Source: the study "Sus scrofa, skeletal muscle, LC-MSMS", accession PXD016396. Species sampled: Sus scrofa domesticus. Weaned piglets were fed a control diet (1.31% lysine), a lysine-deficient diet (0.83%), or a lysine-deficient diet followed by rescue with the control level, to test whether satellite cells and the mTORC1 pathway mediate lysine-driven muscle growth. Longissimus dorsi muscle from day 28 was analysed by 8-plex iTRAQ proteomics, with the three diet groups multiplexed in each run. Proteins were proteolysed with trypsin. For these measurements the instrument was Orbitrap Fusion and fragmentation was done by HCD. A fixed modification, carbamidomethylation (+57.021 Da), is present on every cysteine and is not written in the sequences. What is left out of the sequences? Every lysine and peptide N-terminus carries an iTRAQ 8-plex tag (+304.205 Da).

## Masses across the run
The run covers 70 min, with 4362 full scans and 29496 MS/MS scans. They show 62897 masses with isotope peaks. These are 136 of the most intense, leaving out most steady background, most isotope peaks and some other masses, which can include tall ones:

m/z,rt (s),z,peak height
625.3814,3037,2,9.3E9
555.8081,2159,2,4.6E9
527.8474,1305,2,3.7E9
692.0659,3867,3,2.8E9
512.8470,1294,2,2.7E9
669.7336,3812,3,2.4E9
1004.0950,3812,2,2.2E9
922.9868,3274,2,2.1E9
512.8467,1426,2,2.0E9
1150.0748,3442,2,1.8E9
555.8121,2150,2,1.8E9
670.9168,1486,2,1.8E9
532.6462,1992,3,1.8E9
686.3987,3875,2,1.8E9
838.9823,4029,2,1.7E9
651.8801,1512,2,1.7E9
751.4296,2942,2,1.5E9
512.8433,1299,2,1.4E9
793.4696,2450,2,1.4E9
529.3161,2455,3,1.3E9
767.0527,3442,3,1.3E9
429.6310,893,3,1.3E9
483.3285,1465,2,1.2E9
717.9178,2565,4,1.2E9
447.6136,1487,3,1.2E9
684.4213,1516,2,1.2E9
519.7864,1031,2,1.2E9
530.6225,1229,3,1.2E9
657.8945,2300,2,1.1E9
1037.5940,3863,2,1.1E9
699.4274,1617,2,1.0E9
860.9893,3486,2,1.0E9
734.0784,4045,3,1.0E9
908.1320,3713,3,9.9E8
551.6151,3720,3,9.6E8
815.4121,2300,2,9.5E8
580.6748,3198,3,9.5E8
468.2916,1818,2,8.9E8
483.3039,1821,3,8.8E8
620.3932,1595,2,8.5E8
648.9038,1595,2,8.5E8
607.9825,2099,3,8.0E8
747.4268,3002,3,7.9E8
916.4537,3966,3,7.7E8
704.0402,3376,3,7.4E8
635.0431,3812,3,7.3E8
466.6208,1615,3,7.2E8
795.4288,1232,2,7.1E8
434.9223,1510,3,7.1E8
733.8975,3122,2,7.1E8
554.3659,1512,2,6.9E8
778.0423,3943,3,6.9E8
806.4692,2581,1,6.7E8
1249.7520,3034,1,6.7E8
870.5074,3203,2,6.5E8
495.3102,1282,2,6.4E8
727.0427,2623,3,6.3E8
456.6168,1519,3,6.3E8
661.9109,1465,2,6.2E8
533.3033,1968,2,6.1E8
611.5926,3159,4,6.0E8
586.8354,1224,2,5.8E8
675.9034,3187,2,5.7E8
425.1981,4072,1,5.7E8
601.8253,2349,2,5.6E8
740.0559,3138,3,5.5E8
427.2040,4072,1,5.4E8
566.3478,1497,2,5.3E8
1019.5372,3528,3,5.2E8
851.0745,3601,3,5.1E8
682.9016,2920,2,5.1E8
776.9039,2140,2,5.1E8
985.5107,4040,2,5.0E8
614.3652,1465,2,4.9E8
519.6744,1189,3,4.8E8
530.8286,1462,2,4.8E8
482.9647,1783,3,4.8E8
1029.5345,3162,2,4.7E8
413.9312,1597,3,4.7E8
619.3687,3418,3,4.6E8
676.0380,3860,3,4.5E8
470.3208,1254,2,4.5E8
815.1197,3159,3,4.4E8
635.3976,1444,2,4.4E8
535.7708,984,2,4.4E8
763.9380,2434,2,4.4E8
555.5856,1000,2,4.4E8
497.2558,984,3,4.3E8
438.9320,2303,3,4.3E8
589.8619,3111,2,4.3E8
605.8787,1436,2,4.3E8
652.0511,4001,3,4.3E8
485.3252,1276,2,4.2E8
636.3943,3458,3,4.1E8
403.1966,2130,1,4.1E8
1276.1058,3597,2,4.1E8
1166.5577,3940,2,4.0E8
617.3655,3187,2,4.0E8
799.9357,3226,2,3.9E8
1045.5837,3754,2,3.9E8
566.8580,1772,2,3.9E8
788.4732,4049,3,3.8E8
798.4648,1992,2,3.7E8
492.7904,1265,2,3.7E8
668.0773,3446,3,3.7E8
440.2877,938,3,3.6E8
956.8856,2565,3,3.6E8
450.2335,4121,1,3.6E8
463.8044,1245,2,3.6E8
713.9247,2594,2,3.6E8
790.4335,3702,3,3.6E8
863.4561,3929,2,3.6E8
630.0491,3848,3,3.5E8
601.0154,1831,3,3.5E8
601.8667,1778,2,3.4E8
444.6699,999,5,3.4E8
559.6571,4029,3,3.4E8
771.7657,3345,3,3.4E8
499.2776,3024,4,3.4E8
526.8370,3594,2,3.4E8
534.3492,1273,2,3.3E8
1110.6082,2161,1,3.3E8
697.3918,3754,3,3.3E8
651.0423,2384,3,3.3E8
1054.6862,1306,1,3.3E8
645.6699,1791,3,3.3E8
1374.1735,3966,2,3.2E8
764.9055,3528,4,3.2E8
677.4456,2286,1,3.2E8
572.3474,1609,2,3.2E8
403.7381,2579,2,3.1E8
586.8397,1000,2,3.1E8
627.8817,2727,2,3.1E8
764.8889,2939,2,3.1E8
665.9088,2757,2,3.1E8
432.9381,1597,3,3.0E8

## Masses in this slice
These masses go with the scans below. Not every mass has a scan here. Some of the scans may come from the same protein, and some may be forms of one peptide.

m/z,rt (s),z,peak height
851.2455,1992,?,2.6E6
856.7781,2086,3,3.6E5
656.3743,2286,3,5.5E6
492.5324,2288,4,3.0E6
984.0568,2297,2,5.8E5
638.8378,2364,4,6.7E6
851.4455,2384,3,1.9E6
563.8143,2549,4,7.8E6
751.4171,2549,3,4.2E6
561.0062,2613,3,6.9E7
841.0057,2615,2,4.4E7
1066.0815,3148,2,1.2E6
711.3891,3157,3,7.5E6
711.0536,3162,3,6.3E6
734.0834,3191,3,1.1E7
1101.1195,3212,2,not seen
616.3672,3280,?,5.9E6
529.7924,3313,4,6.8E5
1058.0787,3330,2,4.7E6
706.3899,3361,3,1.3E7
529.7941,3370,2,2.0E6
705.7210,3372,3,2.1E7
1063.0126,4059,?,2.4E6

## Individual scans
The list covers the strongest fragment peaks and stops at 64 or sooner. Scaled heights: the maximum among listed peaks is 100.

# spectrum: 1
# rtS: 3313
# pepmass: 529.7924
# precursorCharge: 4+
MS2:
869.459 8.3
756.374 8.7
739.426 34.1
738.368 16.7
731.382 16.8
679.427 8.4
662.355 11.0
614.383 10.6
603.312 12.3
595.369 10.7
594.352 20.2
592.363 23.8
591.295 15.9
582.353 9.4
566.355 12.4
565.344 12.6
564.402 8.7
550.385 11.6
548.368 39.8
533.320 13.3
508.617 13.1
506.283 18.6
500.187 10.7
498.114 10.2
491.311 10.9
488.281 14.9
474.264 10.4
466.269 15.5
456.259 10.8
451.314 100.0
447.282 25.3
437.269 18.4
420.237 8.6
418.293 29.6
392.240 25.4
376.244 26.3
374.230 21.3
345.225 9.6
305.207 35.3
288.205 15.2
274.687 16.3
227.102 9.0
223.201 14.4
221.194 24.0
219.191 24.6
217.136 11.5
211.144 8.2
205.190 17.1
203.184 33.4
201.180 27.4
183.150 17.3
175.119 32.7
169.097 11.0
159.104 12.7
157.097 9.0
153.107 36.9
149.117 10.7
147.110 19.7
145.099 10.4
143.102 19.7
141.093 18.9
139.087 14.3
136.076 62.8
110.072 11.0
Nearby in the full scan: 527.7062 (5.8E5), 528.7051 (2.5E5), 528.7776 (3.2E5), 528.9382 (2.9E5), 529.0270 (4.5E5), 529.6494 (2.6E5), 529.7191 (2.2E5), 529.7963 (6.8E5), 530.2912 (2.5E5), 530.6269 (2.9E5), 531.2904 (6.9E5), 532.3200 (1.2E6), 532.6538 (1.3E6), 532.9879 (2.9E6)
Labelled peaks:
451.314,y1
136.076,immonium Y
305.207,cleaved tag
392.240,b1
506.283,b2
437.269,y5 2+
738.368,b4-H2O
488.281,b2-H2O
550.385,y2
756.374,b4
679.427,y3
869.459,b5
Putative peptide: SNYSIMLEPPEVK selected as M+1 (99%)
Protein: SH3 domain-containing protein (A0A8D1MNM1)

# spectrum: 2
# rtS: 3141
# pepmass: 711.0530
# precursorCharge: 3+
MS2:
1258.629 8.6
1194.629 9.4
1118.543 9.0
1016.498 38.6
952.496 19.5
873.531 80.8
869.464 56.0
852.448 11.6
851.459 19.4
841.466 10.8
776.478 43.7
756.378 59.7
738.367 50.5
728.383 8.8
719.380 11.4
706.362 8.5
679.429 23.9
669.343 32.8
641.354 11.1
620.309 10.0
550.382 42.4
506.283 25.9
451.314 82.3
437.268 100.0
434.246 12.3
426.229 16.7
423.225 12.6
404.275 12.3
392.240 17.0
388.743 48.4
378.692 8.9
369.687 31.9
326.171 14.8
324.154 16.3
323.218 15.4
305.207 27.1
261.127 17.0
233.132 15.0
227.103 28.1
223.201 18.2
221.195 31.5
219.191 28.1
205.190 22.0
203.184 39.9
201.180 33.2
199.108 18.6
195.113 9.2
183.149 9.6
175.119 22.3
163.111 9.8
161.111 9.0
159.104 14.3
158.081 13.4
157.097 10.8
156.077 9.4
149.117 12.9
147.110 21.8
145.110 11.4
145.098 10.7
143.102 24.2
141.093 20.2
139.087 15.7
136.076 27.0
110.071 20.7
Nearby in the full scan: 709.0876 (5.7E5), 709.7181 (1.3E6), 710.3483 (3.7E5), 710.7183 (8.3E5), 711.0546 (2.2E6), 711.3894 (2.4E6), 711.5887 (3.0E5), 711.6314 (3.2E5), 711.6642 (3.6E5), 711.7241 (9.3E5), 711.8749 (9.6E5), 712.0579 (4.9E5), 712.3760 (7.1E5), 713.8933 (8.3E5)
Labelled peaks:
437.268,y5 2+
451.314,y1
873.531,y5
756.378,b4
869.464,b5
738.367,b4-H2O
388.743,y4 2+
776.478,y4
550.382,y2
1016.498,b6
669.343,b3
227.103,int EP
136.076,immonium Y
506.283,b2
679.429,y3
952.496,b6-CH4SO
851.459,b5-H2O
199.108,int EP-CO
392.240,b1
261.127,int IM[+15.9949]
324.154,int EPP
233.132,int IM[+15.9949]-CO
326.171,int PEV
423.225,int PPEV
852.448,b5-NH3
641.354,a3
841.466,a5
1194.629,b8-CH4SO
195.113,int PP
728.383,a4
1258.629,b8
Putative peptide: SNYSIM[+15.9949]LEPPEVK (99%)
Protein: SH3 domain-containing protein (A0A8D1MNM1)

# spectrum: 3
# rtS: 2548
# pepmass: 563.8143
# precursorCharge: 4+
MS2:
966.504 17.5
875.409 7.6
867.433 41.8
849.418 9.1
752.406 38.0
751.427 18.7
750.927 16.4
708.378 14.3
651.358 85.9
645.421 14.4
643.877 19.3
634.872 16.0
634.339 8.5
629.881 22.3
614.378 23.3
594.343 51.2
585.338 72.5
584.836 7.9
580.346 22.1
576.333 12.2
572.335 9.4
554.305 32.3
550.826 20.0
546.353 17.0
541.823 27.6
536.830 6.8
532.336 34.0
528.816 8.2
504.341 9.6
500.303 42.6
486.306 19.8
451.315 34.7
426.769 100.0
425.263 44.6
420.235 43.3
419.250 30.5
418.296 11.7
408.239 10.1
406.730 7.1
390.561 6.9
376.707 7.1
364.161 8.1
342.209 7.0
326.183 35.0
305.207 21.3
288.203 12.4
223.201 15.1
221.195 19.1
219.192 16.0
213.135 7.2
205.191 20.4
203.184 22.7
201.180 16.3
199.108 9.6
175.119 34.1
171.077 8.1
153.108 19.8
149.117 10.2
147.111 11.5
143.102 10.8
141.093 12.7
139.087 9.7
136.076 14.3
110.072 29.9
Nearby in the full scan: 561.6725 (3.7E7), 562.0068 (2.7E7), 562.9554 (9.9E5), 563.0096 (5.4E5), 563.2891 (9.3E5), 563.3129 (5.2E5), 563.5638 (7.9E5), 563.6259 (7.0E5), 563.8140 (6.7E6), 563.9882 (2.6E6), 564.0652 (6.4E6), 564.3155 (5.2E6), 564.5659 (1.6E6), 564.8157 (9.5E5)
Labelled peaks:
426.769,b2 2+
651.358,y5
585.338,b5-H2O 2+
594.343,b5 2+
425.263,y3
420.235,b1
500.303,b3 2+
867.433,y7
752.406,y6
326.183,y5 2+
175.119,y1
554.305,y4
110.072,immonium H
541.823,b4-H2O 2+
550.826,b4 2+
643.877,b6 2+
751.427,prec 3+
966.504,y8
750.927,b8 2+
634.872,b6-H2O 2+
288.203,y2
408.239,y3-NH3
199.108,int TP
849.418,y7-H2O
634.339,y5-NH3
364.161,int PEH
213.135,y3 2+
376.707,y6 2+
Putative peptide: DKFTSVVDTPEHLR (99%)
Protein: SH3 domain-containing protein (A0A8D1MNM1)

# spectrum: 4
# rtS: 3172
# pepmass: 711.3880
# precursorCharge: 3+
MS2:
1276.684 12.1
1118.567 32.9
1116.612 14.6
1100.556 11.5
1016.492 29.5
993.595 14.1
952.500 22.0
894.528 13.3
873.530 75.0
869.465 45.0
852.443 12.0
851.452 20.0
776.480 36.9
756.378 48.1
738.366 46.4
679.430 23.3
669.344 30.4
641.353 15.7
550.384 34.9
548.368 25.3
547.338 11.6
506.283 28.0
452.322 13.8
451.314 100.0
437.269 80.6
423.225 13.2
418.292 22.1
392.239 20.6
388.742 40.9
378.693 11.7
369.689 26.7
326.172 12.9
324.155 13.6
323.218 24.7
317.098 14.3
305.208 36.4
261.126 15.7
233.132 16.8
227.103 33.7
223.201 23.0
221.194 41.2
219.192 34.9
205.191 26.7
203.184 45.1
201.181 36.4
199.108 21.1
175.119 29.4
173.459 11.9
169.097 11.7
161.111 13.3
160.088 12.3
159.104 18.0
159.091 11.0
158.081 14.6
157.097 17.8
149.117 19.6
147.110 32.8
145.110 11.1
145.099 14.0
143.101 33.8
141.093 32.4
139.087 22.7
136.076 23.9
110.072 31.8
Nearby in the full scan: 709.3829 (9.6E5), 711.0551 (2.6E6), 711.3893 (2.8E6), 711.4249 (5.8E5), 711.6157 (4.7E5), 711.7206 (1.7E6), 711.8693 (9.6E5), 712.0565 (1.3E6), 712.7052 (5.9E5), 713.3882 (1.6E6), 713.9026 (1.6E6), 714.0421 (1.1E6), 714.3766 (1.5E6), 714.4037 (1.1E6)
Labelled peaks:
451.314,y1
437.269,y5 2+
873.530,y5
756.378,b4
738.366,b4-H2O
869.465,b5
388.742,y4 2+
776.480,y4
550.384,y2
227.103,int EP
669.344,b3
1016.492,b6
506.283,b2
136.076,immonium Y
679.430,y3
952.500,b6-CH4SO
199.108,int EP-CO
392.239,b1
851.452,b5-H2O
233.132,int IM[+15.9949]-CO
261.126,int IM[+15.9949]
641.353,a3
324.155,int EPP
326.172,int PEV
852.443,b5-NH3
Putative peptide: SNYSIM[+15.9949]LEPPEVK selected as M+1 (99%)
Protein: SH3 domain-containing protein (A0A8D1MNM1)

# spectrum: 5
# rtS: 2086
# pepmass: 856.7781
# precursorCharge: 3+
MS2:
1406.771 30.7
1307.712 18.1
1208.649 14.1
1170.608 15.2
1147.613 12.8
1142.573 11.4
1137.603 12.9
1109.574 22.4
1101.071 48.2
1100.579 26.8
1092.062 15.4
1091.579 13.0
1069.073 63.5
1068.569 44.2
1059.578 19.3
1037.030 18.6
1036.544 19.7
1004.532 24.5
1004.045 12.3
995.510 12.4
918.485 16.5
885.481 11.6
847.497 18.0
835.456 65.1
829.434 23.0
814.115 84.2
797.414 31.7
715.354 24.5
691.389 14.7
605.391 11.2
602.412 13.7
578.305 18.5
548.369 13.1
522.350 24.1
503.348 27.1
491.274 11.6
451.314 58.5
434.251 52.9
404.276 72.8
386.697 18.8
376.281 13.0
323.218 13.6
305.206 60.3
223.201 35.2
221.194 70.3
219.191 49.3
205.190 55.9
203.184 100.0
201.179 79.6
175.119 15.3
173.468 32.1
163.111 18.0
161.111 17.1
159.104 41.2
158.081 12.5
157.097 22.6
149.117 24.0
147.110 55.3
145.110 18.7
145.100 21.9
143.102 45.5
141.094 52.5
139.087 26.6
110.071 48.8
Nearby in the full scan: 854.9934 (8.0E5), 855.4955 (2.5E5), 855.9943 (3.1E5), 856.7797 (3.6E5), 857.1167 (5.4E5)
Labelled peaks:
451.314,y1
434.251,b1
110.071,immonium H
715.354,b4
522.350,y2
386.697,b5 2+
578.305,b3
918.485,y14-H2O 2+
491.274,b2
605.391,y3-CH4SO
Putative peptide: EGSHGLSM[+15.9949]LGRPDIEM[+15.9949]AK (90%)
Protein: SH3 domain-containing protein (A0A8D1MNM1)

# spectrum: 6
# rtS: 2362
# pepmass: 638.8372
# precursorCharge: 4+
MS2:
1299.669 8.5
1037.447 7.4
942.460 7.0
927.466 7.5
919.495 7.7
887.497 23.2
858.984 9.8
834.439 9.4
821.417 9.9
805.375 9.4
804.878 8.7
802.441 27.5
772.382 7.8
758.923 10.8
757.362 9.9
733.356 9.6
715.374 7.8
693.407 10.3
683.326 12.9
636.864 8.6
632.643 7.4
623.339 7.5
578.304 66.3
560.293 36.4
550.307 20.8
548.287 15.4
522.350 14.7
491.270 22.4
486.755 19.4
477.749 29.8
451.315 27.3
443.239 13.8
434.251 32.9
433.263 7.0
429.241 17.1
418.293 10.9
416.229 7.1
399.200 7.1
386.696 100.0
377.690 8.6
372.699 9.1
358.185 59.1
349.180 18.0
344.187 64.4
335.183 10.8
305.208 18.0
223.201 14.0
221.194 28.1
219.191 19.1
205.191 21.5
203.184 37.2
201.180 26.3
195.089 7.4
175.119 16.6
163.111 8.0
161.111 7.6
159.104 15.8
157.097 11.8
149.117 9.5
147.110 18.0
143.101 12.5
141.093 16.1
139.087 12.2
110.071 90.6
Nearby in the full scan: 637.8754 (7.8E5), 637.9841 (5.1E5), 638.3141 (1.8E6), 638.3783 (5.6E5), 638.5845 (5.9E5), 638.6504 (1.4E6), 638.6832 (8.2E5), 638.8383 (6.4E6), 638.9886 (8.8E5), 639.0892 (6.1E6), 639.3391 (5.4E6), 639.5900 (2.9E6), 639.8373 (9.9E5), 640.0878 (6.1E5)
Against scan 5, the neutral mass is about 15.99 Da lighter. Recurring here: that scan's b1, b2, b3, b5 2+, y1 and y2.
Labelled peaks:
386.696,b5 2+
110.071,immonium H
578.304,b3
358.185,b4 2+
560.293,b3-H2O
434.251,b1
477.749,b7-H2O 2+
802.441,y12-CH4SO 2+
451.315,y1
491.270,b2
550.307,a3
486.755,b7 2+
349.180,b4-H2O 2+
522.350,y2
443.239,b6 2+
821.417,b13 2+
834.439,y12 2+
377.690,b5-H2O 2+
772.382,b5
715.374,b4
919.495,y14 2+
942.460,b15 2+
Putative peptide: EGSHGLSMLGRPDIEM[+15.9949]AK (95%)
Protein: SH3 domain-containing protein (A0A8D1MNM1)

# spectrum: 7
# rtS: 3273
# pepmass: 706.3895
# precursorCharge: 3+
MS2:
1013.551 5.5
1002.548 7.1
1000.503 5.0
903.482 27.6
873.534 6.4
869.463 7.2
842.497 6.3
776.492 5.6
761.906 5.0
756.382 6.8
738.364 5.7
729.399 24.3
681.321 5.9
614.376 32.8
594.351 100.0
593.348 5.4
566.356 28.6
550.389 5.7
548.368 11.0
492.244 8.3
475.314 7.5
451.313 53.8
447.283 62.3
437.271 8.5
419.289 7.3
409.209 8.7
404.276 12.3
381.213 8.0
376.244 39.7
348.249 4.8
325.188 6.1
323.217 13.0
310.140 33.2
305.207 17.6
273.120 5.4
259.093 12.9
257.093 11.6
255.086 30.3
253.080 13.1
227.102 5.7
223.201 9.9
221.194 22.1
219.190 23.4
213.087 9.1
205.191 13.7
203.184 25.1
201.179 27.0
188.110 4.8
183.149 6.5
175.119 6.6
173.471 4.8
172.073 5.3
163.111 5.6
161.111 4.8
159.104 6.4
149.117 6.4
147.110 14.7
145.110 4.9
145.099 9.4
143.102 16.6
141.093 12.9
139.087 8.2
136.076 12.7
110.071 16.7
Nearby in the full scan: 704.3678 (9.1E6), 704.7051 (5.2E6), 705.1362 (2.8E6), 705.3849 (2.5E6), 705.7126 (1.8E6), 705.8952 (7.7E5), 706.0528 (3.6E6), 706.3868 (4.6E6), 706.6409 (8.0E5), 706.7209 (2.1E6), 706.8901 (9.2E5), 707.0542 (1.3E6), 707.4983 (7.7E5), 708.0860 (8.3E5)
Labelled peaks:
451.313,y1
136.076,immonium Y
437.271,y5 2+
869.463,b5
756.382,b4
873.534,y5
738.364,b4-H2O
550.389,y2
776.492,y4
1000.503,b6
Putative peptide: SNYSIMLEPPEVK selected as M+2 (85%); other (15%)
Protein: SH3 domain-containing protein (A0A8D1MNM1)

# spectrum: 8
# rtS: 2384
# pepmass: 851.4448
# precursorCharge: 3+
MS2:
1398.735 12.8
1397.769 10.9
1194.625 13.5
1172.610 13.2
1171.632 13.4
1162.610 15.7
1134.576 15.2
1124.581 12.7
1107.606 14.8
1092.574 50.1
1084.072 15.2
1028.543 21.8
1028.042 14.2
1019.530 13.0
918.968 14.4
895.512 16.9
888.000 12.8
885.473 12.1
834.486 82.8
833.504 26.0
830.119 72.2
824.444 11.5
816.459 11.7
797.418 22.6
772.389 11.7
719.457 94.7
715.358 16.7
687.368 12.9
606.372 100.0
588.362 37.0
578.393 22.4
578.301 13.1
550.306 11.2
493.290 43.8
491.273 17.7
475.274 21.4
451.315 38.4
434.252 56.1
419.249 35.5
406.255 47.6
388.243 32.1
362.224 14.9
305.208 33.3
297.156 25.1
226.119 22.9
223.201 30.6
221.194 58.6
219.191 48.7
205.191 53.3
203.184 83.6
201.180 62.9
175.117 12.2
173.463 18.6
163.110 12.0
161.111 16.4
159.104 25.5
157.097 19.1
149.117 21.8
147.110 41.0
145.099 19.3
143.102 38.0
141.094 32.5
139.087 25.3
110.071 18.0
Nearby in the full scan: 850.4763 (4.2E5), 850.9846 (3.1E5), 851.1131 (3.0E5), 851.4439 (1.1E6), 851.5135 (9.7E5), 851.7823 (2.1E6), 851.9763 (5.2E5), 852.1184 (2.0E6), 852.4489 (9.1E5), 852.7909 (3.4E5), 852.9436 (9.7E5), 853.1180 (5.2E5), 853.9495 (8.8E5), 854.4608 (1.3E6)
The same neutral mass as scan 6, in a different charge state and at about the same time. A modification may sit on another residue here, which would move the fragments between the two sites. Recurring here: that scan's b1, b2, b3, b4, b5 and y1.
Labelled peaks:
434.252,b1
406.255,a1
451.315,y1
305.208,cleaved tag
110.071,immonium H
491.273,b2
895.512,y5
715.358,b4
1107.606,y7
578.301,b3
687.368,a4
885.473,b6
772.389,b5
550.306,a3
Putative peptide: EGSHGLSM[+15.9949]LGRPDIEMAK (90%)
Protein: SH3 domain-containing protein (A0A8D1MNM1)

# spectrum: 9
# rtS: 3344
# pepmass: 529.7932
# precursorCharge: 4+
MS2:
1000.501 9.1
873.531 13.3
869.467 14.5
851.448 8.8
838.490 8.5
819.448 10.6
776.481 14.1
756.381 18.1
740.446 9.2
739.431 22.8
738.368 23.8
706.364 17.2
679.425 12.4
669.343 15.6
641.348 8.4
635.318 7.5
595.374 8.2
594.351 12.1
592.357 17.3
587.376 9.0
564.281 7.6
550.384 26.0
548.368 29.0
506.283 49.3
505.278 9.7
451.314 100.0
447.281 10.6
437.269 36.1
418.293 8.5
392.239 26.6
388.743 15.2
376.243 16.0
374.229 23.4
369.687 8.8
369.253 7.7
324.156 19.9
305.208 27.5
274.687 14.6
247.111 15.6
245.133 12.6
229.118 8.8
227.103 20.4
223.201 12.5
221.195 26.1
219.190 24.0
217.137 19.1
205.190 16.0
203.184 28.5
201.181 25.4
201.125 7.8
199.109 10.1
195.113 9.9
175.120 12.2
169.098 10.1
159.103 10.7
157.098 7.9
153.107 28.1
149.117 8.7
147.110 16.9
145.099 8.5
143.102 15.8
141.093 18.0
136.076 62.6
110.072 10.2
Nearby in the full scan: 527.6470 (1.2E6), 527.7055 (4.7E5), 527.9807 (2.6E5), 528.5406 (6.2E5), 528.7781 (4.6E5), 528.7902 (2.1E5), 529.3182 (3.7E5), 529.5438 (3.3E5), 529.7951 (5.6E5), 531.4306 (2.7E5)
Labelled peaks:
451.314,y1
136.076,immonium Y
506.283,b2
437.269,y5 2+
392.239,b1
550.384,y2
738.368,b4-H2O
324.156,int EPP
756.381,b4
669.343,b3
388.743,y4 2+
869.467,b5
776.481,y4
873.531,y5
679.425,y3
1000.501,b6
851.448,b5-H2O
641.348,a3
Putative peptide: SNYSIMLEPPEVK selected as M+1 (99%)
Protein: SH3 domain-containing protein (A0A8D1MNM1)

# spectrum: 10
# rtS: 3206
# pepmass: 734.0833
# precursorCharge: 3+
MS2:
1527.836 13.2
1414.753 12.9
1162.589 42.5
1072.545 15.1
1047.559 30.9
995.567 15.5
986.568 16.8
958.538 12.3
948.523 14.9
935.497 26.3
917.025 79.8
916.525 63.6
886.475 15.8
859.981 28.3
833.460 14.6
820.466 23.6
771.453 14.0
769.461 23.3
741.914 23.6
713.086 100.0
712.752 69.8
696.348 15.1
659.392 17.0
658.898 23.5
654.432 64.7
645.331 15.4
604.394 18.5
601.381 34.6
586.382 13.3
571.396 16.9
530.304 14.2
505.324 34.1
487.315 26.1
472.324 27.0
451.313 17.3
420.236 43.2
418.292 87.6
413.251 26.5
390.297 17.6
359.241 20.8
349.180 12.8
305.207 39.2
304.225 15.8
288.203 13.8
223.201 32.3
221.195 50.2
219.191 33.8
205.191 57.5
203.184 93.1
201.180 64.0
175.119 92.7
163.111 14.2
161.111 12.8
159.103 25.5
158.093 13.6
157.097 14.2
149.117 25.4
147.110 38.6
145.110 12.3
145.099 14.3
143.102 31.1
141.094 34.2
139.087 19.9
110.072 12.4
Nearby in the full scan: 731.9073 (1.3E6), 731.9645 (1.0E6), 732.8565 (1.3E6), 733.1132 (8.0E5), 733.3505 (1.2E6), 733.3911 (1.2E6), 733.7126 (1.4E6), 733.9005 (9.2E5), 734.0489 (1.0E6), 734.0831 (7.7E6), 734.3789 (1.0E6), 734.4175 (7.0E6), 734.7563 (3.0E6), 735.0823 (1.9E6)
Labelled peaks:
713.086,prec-CH4SO 3+ M+1
175.119,y1
418.292,b1
712.752,prec-CH4SO 3+
654.432,y6-CH4SO
505.324,b2
472.324,y4
935.497,b6
487.315,b2-H2O
741.914,b8 2+
820.466,b5
769.461,y7-CH4SO
359.241,y3
604.394,b3
390.297,a1
571.396,y5
948.523,b12-NH3 2+
833.460,y7
288.203,y2
158.093,y1-NH3
586.382,b3-H2O
Putative peptide: LSVTDDKDM[+15.9949]VLALR (99%)
Protein: SH3 domain-containing protein (A0A8D1MNM1)
Looks chimeric with: HADSVAELGEQIDNLQR, charge 3, m/z 733.71; its peaks: y4 530.304, y5 645.331, y7 886.475, y9 1072.545

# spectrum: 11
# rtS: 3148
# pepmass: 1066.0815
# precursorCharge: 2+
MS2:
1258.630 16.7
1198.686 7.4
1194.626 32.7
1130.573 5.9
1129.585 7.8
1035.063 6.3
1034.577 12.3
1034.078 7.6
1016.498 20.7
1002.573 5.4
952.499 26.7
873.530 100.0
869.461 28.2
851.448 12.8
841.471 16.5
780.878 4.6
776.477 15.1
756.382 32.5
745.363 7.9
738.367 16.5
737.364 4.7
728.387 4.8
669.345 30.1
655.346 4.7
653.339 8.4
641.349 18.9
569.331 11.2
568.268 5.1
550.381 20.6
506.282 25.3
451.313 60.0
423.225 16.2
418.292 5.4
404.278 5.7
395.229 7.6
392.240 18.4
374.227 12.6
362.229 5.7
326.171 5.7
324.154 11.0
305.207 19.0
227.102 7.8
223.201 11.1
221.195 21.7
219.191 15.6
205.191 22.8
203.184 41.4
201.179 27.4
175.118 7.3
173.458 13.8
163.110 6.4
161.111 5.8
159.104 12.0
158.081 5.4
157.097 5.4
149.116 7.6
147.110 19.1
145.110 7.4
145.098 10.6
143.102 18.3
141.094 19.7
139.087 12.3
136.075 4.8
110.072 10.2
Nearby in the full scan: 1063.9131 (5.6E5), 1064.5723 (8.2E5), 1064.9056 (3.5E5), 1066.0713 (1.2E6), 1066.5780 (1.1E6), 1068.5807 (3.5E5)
Same neutral mass as scan 2, in a different charge state and at about the same time. The peaks in common include that scan's b4, b5, b6, b8, y1, y2, y4 and y5.
Labelled peaks:
873.530,y5
451.313,y1
1194.626,b8-CH4SO
756.382,b4
669.345,b3
869.461,b5
952.499,b6-CH4SO
506.282,b2
1016.498,b6
550.381,y2
641.349,a3
392.240,b1
1258.630,b8
841.471,a5
738.367,b4-H2O
776.477,y4
851.448,b5-H2O
1034.577,prec-CH4SO 2+ M+1
324.154,int EPP
227.102,int EP
1129.585,b7
1034.078,prec-CH4SO 2+
1198.686,y8-CH4SO
326.171,int PEV
1002.573,y6
728.387,a4
136.075,immonium Y
Putative peptide: SNYSIM[+15.9949]LEPPEVK (99%)
Protein: SH3 domain-containing protein (A0A8D1MNM1)

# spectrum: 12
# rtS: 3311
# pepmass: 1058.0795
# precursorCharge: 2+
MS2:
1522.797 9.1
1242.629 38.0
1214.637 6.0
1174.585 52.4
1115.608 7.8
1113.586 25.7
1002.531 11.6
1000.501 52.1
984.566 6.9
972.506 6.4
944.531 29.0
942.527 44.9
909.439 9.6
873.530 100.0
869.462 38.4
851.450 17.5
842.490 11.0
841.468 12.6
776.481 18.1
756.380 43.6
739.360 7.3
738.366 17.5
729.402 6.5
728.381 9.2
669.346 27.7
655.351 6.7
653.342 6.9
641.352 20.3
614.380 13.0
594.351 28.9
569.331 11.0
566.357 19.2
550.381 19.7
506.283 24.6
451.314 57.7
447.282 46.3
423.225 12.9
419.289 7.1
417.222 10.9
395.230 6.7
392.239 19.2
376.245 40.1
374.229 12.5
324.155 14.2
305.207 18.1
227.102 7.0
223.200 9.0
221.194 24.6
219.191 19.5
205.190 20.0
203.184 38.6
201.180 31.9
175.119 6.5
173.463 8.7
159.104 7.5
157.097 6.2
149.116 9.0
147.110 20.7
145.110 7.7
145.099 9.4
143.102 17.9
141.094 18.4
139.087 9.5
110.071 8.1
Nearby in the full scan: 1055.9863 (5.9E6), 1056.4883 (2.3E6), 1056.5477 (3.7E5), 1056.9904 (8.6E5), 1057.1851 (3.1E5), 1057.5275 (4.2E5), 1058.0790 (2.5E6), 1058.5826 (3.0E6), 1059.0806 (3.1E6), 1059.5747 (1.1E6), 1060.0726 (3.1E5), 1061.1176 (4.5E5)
Relative to scan 2, the neutral mass is about 15.99 Da lighter. The peaks in common include scan 2's b2, b3, b4, b5, y1, y2, y4 and y5. Moved by the same mass: scan 2's b6 to 1000.501, b8 to 1242.629.
Labelled peaks:
873.530,y5
451.314,y1
1000.501,b6
756.380,b4
869.462,b5
1242.629,b8
669.346,b3
1113.586,b7
506.283,b2
641.352,a3
550.381,y2
392.239,b1
776.481,y4
851.450,b5-H2O
738.366,b4-H2O
324.155,int EPP
841.468,a5
728.381,a4
739.360,b4-NH3
227.102,int EP
984.566,y6-H2O
972.506,a6
1214.637,a8
Putative peptide: SNYSIMLEPPEVK (99%)
Protein: SH3 domain-containing protein (A0A8D1MNM1)

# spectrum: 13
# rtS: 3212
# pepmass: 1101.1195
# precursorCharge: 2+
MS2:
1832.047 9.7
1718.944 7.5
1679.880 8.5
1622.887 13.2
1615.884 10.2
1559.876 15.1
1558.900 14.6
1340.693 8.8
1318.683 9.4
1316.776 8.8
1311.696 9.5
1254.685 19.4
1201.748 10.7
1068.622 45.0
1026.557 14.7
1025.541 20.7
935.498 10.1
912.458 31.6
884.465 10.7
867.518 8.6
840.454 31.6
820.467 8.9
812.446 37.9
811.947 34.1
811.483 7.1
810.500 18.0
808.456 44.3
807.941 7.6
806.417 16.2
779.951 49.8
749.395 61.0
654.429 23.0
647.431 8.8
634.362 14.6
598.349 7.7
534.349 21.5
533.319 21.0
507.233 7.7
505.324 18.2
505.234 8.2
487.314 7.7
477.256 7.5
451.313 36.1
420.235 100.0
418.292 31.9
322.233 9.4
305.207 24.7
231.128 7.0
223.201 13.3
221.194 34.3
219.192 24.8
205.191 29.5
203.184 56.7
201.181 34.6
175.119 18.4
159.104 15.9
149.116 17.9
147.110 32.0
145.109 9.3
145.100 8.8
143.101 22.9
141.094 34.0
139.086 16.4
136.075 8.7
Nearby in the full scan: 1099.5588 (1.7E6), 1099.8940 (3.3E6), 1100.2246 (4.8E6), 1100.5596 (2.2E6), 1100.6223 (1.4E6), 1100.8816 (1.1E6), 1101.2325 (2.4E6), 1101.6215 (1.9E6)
Labelled peaks:
1068.622,prec-CH4SO 2+
418.292,b1
654.429,y6-CH4SO
175.119,y1
505.324,b2
806.417,b9-H2O 2+
1201.748,y8-CH4SO
935.498,b6
820.467,b5
1316.776,y9-CH4SO
487.314,b2-H2O
1718.944,y13-CH4SO
Putative peptide: LSVTDDKDM[+15.9949]VLALR selected as M+1 (50%); other (50%)
Protein: SH3 domain-containing protein (A0A8D1MNM1), if the peptide is right

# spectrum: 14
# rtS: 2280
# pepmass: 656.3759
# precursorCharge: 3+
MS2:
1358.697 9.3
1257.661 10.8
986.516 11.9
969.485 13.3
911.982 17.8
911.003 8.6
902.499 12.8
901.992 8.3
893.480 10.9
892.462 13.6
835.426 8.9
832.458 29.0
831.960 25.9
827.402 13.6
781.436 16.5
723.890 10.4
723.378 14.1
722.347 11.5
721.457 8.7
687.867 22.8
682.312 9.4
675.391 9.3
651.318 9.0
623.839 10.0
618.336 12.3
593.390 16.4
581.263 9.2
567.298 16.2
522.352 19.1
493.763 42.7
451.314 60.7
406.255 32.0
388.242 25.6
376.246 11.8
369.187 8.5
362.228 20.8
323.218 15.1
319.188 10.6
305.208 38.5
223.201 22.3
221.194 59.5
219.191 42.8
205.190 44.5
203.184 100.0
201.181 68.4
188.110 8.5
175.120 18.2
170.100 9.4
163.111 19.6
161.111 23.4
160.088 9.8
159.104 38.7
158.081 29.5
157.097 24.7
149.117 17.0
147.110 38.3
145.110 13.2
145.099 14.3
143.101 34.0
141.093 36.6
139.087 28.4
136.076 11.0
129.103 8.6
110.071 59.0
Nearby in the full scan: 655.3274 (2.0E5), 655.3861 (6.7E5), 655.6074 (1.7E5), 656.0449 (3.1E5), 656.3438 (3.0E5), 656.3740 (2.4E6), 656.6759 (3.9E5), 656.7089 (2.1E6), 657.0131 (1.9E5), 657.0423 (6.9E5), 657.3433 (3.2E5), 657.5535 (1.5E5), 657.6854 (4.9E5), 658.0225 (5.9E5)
Labelled peaks:
451.314,y1
493.763,b6 2+
406.255,b1
687.867,b9 2+
522.352,y2
781.436,y11 2+
593.390,y3
567.298,b7 2+
723.378,b10 2+
969.485,b6-NH3
618.336,b3
986.516,b6
723.890,y10-H2O 2+
623.839,b8 2+
675.391,y9 2+
581.263,int PDRPD
721.457,y4
369.187,int PDR
Putative peptide: TPDRPDFIQAAK (99%)
Protein: SH3 domain-containing protein (A0A8D1MNM1)

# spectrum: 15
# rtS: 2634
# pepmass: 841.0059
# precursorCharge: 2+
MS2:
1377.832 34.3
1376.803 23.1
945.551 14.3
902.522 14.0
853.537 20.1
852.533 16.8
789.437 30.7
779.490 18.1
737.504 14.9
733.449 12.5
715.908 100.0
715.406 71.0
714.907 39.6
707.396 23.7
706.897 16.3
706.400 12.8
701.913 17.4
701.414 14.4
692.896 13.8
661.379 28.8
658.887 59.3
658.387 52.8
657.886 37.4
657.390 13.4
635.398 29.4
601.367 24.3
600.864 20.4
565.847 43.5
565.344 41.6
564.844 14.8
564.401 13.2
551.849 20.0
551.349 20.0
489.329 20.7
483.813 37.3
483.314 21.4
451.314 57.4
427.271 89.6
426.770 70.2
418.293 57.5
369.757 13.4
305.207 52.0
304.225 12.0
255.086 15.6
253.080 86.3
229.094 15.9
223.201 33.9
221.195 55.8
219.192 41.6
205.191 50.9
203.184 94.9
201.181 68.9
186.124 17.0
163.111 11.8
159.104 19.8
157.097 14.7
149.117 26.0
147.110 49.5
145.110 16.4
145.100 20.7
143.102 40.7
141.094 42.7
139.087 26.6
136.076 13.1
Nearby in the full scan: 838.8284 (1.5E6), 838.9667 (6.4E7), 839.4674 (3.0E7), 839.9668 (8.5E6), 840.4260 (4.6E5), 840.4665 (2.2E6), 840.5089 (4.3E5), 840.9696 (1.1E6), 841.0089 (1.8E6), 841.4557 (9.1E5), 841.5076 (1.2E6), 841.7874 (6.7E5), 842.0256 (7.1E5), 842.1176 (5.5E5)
Labelled peaks:
418.293,b1
451.314,y1
789.437,b5
661.379,b4
489.329,b2
779.490,y4
902.522,b6
564.401,y2
Putative peptide: IAGDQISQIK (90%)
Protein: SH3 domain-containing protein (A0A8D1MNM1)

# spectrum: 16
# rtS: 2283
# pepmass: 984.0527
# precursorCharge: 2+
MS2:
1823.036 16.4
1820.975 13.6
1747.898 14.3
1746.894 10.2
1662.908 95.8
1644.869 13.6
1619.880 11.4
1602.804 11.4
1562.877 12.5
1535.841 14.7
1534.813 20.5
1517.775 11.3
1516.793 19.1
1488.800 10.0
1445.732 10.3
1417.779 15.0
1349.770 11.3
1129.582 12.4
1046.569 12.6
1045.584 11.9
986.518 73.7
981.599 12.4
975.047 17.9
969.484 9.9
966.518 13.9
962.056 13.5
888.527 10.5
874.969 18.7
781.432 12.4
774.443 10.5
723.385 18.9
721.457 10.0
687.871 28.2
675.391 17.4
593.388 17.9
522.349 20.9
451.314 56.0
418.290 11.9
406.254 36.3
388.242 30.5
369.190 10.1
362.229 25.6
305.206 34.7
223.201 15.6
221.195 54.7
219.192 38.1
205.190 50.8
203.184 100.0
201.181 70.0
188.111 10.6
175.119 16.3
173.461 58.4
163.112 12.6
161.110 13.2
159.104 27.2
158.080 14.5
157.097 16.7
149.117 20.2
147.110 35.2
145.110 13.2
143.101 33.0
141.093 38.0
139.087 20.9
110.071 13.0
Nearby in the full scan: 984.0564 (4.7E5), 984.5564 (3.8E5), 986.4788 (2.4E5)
Same neutral mass as scan 14, at another charge and at about the same time. Shared peaks include that scan's b9 2+, b10 2+, y1, y2, y3, y4, y9 2+ and y11 2+.
Labelled peaks:
986.518,b6
451.314,y1
406.254,b1
687.871,b9 2+
522.349,y2
1516.793,b11
723.385,b10 2+
593.388,y3
975.047,prec-H2O 2+
675.391,y9 2+
981.599,y6
781.432,y11 2+
1349.770,y9
774.443,b4
1488.800,a11
721.457,y4
969.484,b6-NH3
Putative peptide: TPDRPDFIQAAK (99%)
Protein: SH3 domain-containing protein (A0A8D1MNM1)

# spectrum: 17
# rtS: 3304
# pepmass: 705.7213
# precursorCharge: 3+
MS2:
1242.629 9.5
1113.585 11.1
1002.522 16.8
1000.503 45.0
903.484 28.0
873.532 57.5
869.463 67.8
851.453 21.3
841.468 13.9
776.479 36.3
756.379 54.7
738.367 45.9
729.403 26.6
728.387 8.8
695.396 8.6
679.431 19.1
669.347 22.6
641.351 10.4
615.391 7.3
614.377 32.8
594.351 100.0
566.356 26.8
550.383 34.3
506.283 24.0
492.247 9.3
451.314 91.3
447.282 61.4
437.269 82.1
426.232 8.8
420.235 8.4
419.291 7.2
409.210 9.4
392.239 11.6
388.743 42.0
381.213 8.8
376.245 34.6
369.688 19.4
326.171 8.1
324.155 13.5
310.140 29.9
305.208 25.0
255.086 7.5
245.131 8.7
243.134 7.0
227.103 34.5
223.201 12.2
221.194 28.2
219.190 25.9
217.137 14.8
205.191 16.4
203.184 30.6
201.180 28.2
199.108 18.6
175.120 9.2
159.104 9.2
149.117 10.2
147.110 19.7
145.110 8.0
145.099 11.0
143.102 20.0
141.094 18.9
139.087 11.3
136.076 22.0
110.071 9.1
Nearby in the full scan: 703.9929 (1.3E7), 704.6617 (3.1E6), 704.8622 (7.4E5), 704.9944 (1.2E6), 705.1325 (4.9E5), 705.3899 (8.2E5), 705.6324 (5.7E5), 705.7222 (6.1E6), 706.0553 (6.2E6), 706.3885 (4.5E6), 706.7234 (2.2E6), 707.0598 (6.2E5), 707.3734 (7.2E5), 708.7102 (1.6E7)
Same neutral mass as scan 12, at another charge and at about the same time. The peaks in common include that scan's b5, b6, b7, b8, y1, y2, y4 and y5.
Labelled peaks:
451.314,y1
437.269,y5 2+
869.463,b5
873.532,y5
756.379,b4
738.367,b4-H2O
1000.503,b6
388.743,y4 2+
776.479,y4
227.103,int EP
550.383,y2
506.283,b2
669.347,b3
136.076,immonium Y
851.453,b5-H2O
679.431,y3
199.108,int EP-CO
217.137,int IM-CO
841.468,a5
324.155,int EPP
392.239,b1
1113.585,b7
641.351,a3
1242.629,b8
728.387,a4
245.131,int IM
326.171,int PEV
243.134,int LE
Putative peptide: SNYSIMLEPPEVK (99%)
Protein: SH3 domain-containing protein (A0A8D1MNM1)

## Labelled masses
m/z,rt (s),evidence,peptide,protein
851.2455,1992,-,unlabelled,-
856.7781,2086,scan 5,EGSHGLSM[+15.9949]LGRPDIEM[+15.9949]AK,SH3 domain-containing protein (A0A8D1MNM1)
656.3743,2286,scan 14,TPDRPDFIQAAK,SH3 domain-containing protein (A0A8D1MNM1)
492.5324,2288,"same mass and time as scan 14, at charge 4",TPDRPDFIQAAK,SH3 domain-containing protein (A0A8D1MNM1)
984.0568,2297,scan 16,TPDRPDFIQAAK,SH3 domain-containing protein (A0A8D1MNM1)
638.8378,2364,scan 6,EGSHGLSMLGRPDIEM[+15.9949]AK,SH3 domain-containing protein (A0A8D1MNM1)
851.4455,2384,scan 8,EGSHGLSM[+15.9949]LGRPDIEMAK,SH3 domain-containing protein (A0A8D1MNM1)
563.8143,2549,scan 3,DKFTSVVDTPEHLR,SH3 domain-containing protein (A0A8D1MNM1)
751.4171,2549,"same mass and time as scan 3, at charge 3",DKFTSVVDTPEHLR,SH3 domain-containing protein (A0A8D1MNM1)
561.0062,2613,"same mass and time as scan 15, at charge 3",IAGDQISQIK,SH3 domain-containing protein (A0A8D1MNM1)
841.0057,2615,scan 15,IAGDQISQIK,SH3 domain-containing protein (A0A8D1MNM1)
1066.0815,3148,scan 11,SNYSIM[+15.9949]LEPPEVK,SH3 domain-containing protein (A0A8D1MNM1)
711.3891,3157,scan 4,SNYSIM[+15.9949]LEPPEVK selected as M+1,SH3 domain-containing protein (A0A8D1MNM1)
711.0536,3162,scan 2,SNYSIM[+15.9949]LEPPEVK,SH3 domain-containing protein (A0A8D1MNM1)
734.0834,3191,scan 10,LSVTDDKDM[+15.9949]VLALR,SH3 domain-containing protein (A0A8D1MNM1)
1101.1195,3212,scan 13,LSVTDDKDM[+15.9949]VLALR selected as M+1 (uncertain),"SH3 domain-containing protein (A0A8D1MNM1), if the peptide is right"
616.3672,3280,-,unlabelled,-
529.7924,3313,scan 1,SNYSIMLEPPEVK selected as M+1,SH3 domain-containing protein (A0A8D1MNM1)
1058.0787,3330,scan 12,SNYSIMLEPPEVK,SH3 domain-containing protein (A0A8D1MNM1)
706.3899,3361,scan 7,SNYSIMLEPPEVK selected as M+2,SH3 domain-containing protein (A0A8D1MNM1)
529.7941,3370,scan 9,SNYSIMLEPPEVK selected as M+1,SH3 domain-containing protein (A0A8D1MNM1)
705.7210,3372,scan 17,SNYSIMLEPPEVK,SH3 domain-containing protein (A0A8D1MNM1)
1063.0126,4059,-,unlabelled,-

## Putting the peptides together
- Scans 1, 2, 3, 4, 5, 6, 7, 8, 9, 10, 11, 12, 14, 15, 16 and 17: 6 peptides of SH3 domain-containing protein (A0A8D1MNM1). These scans cover residues 5428-5437, 5447-5460, 5558-5569, 5591-5604, 5697-5709 and 5764-5781 of its 6666 residues. Scan 13 may belong here too.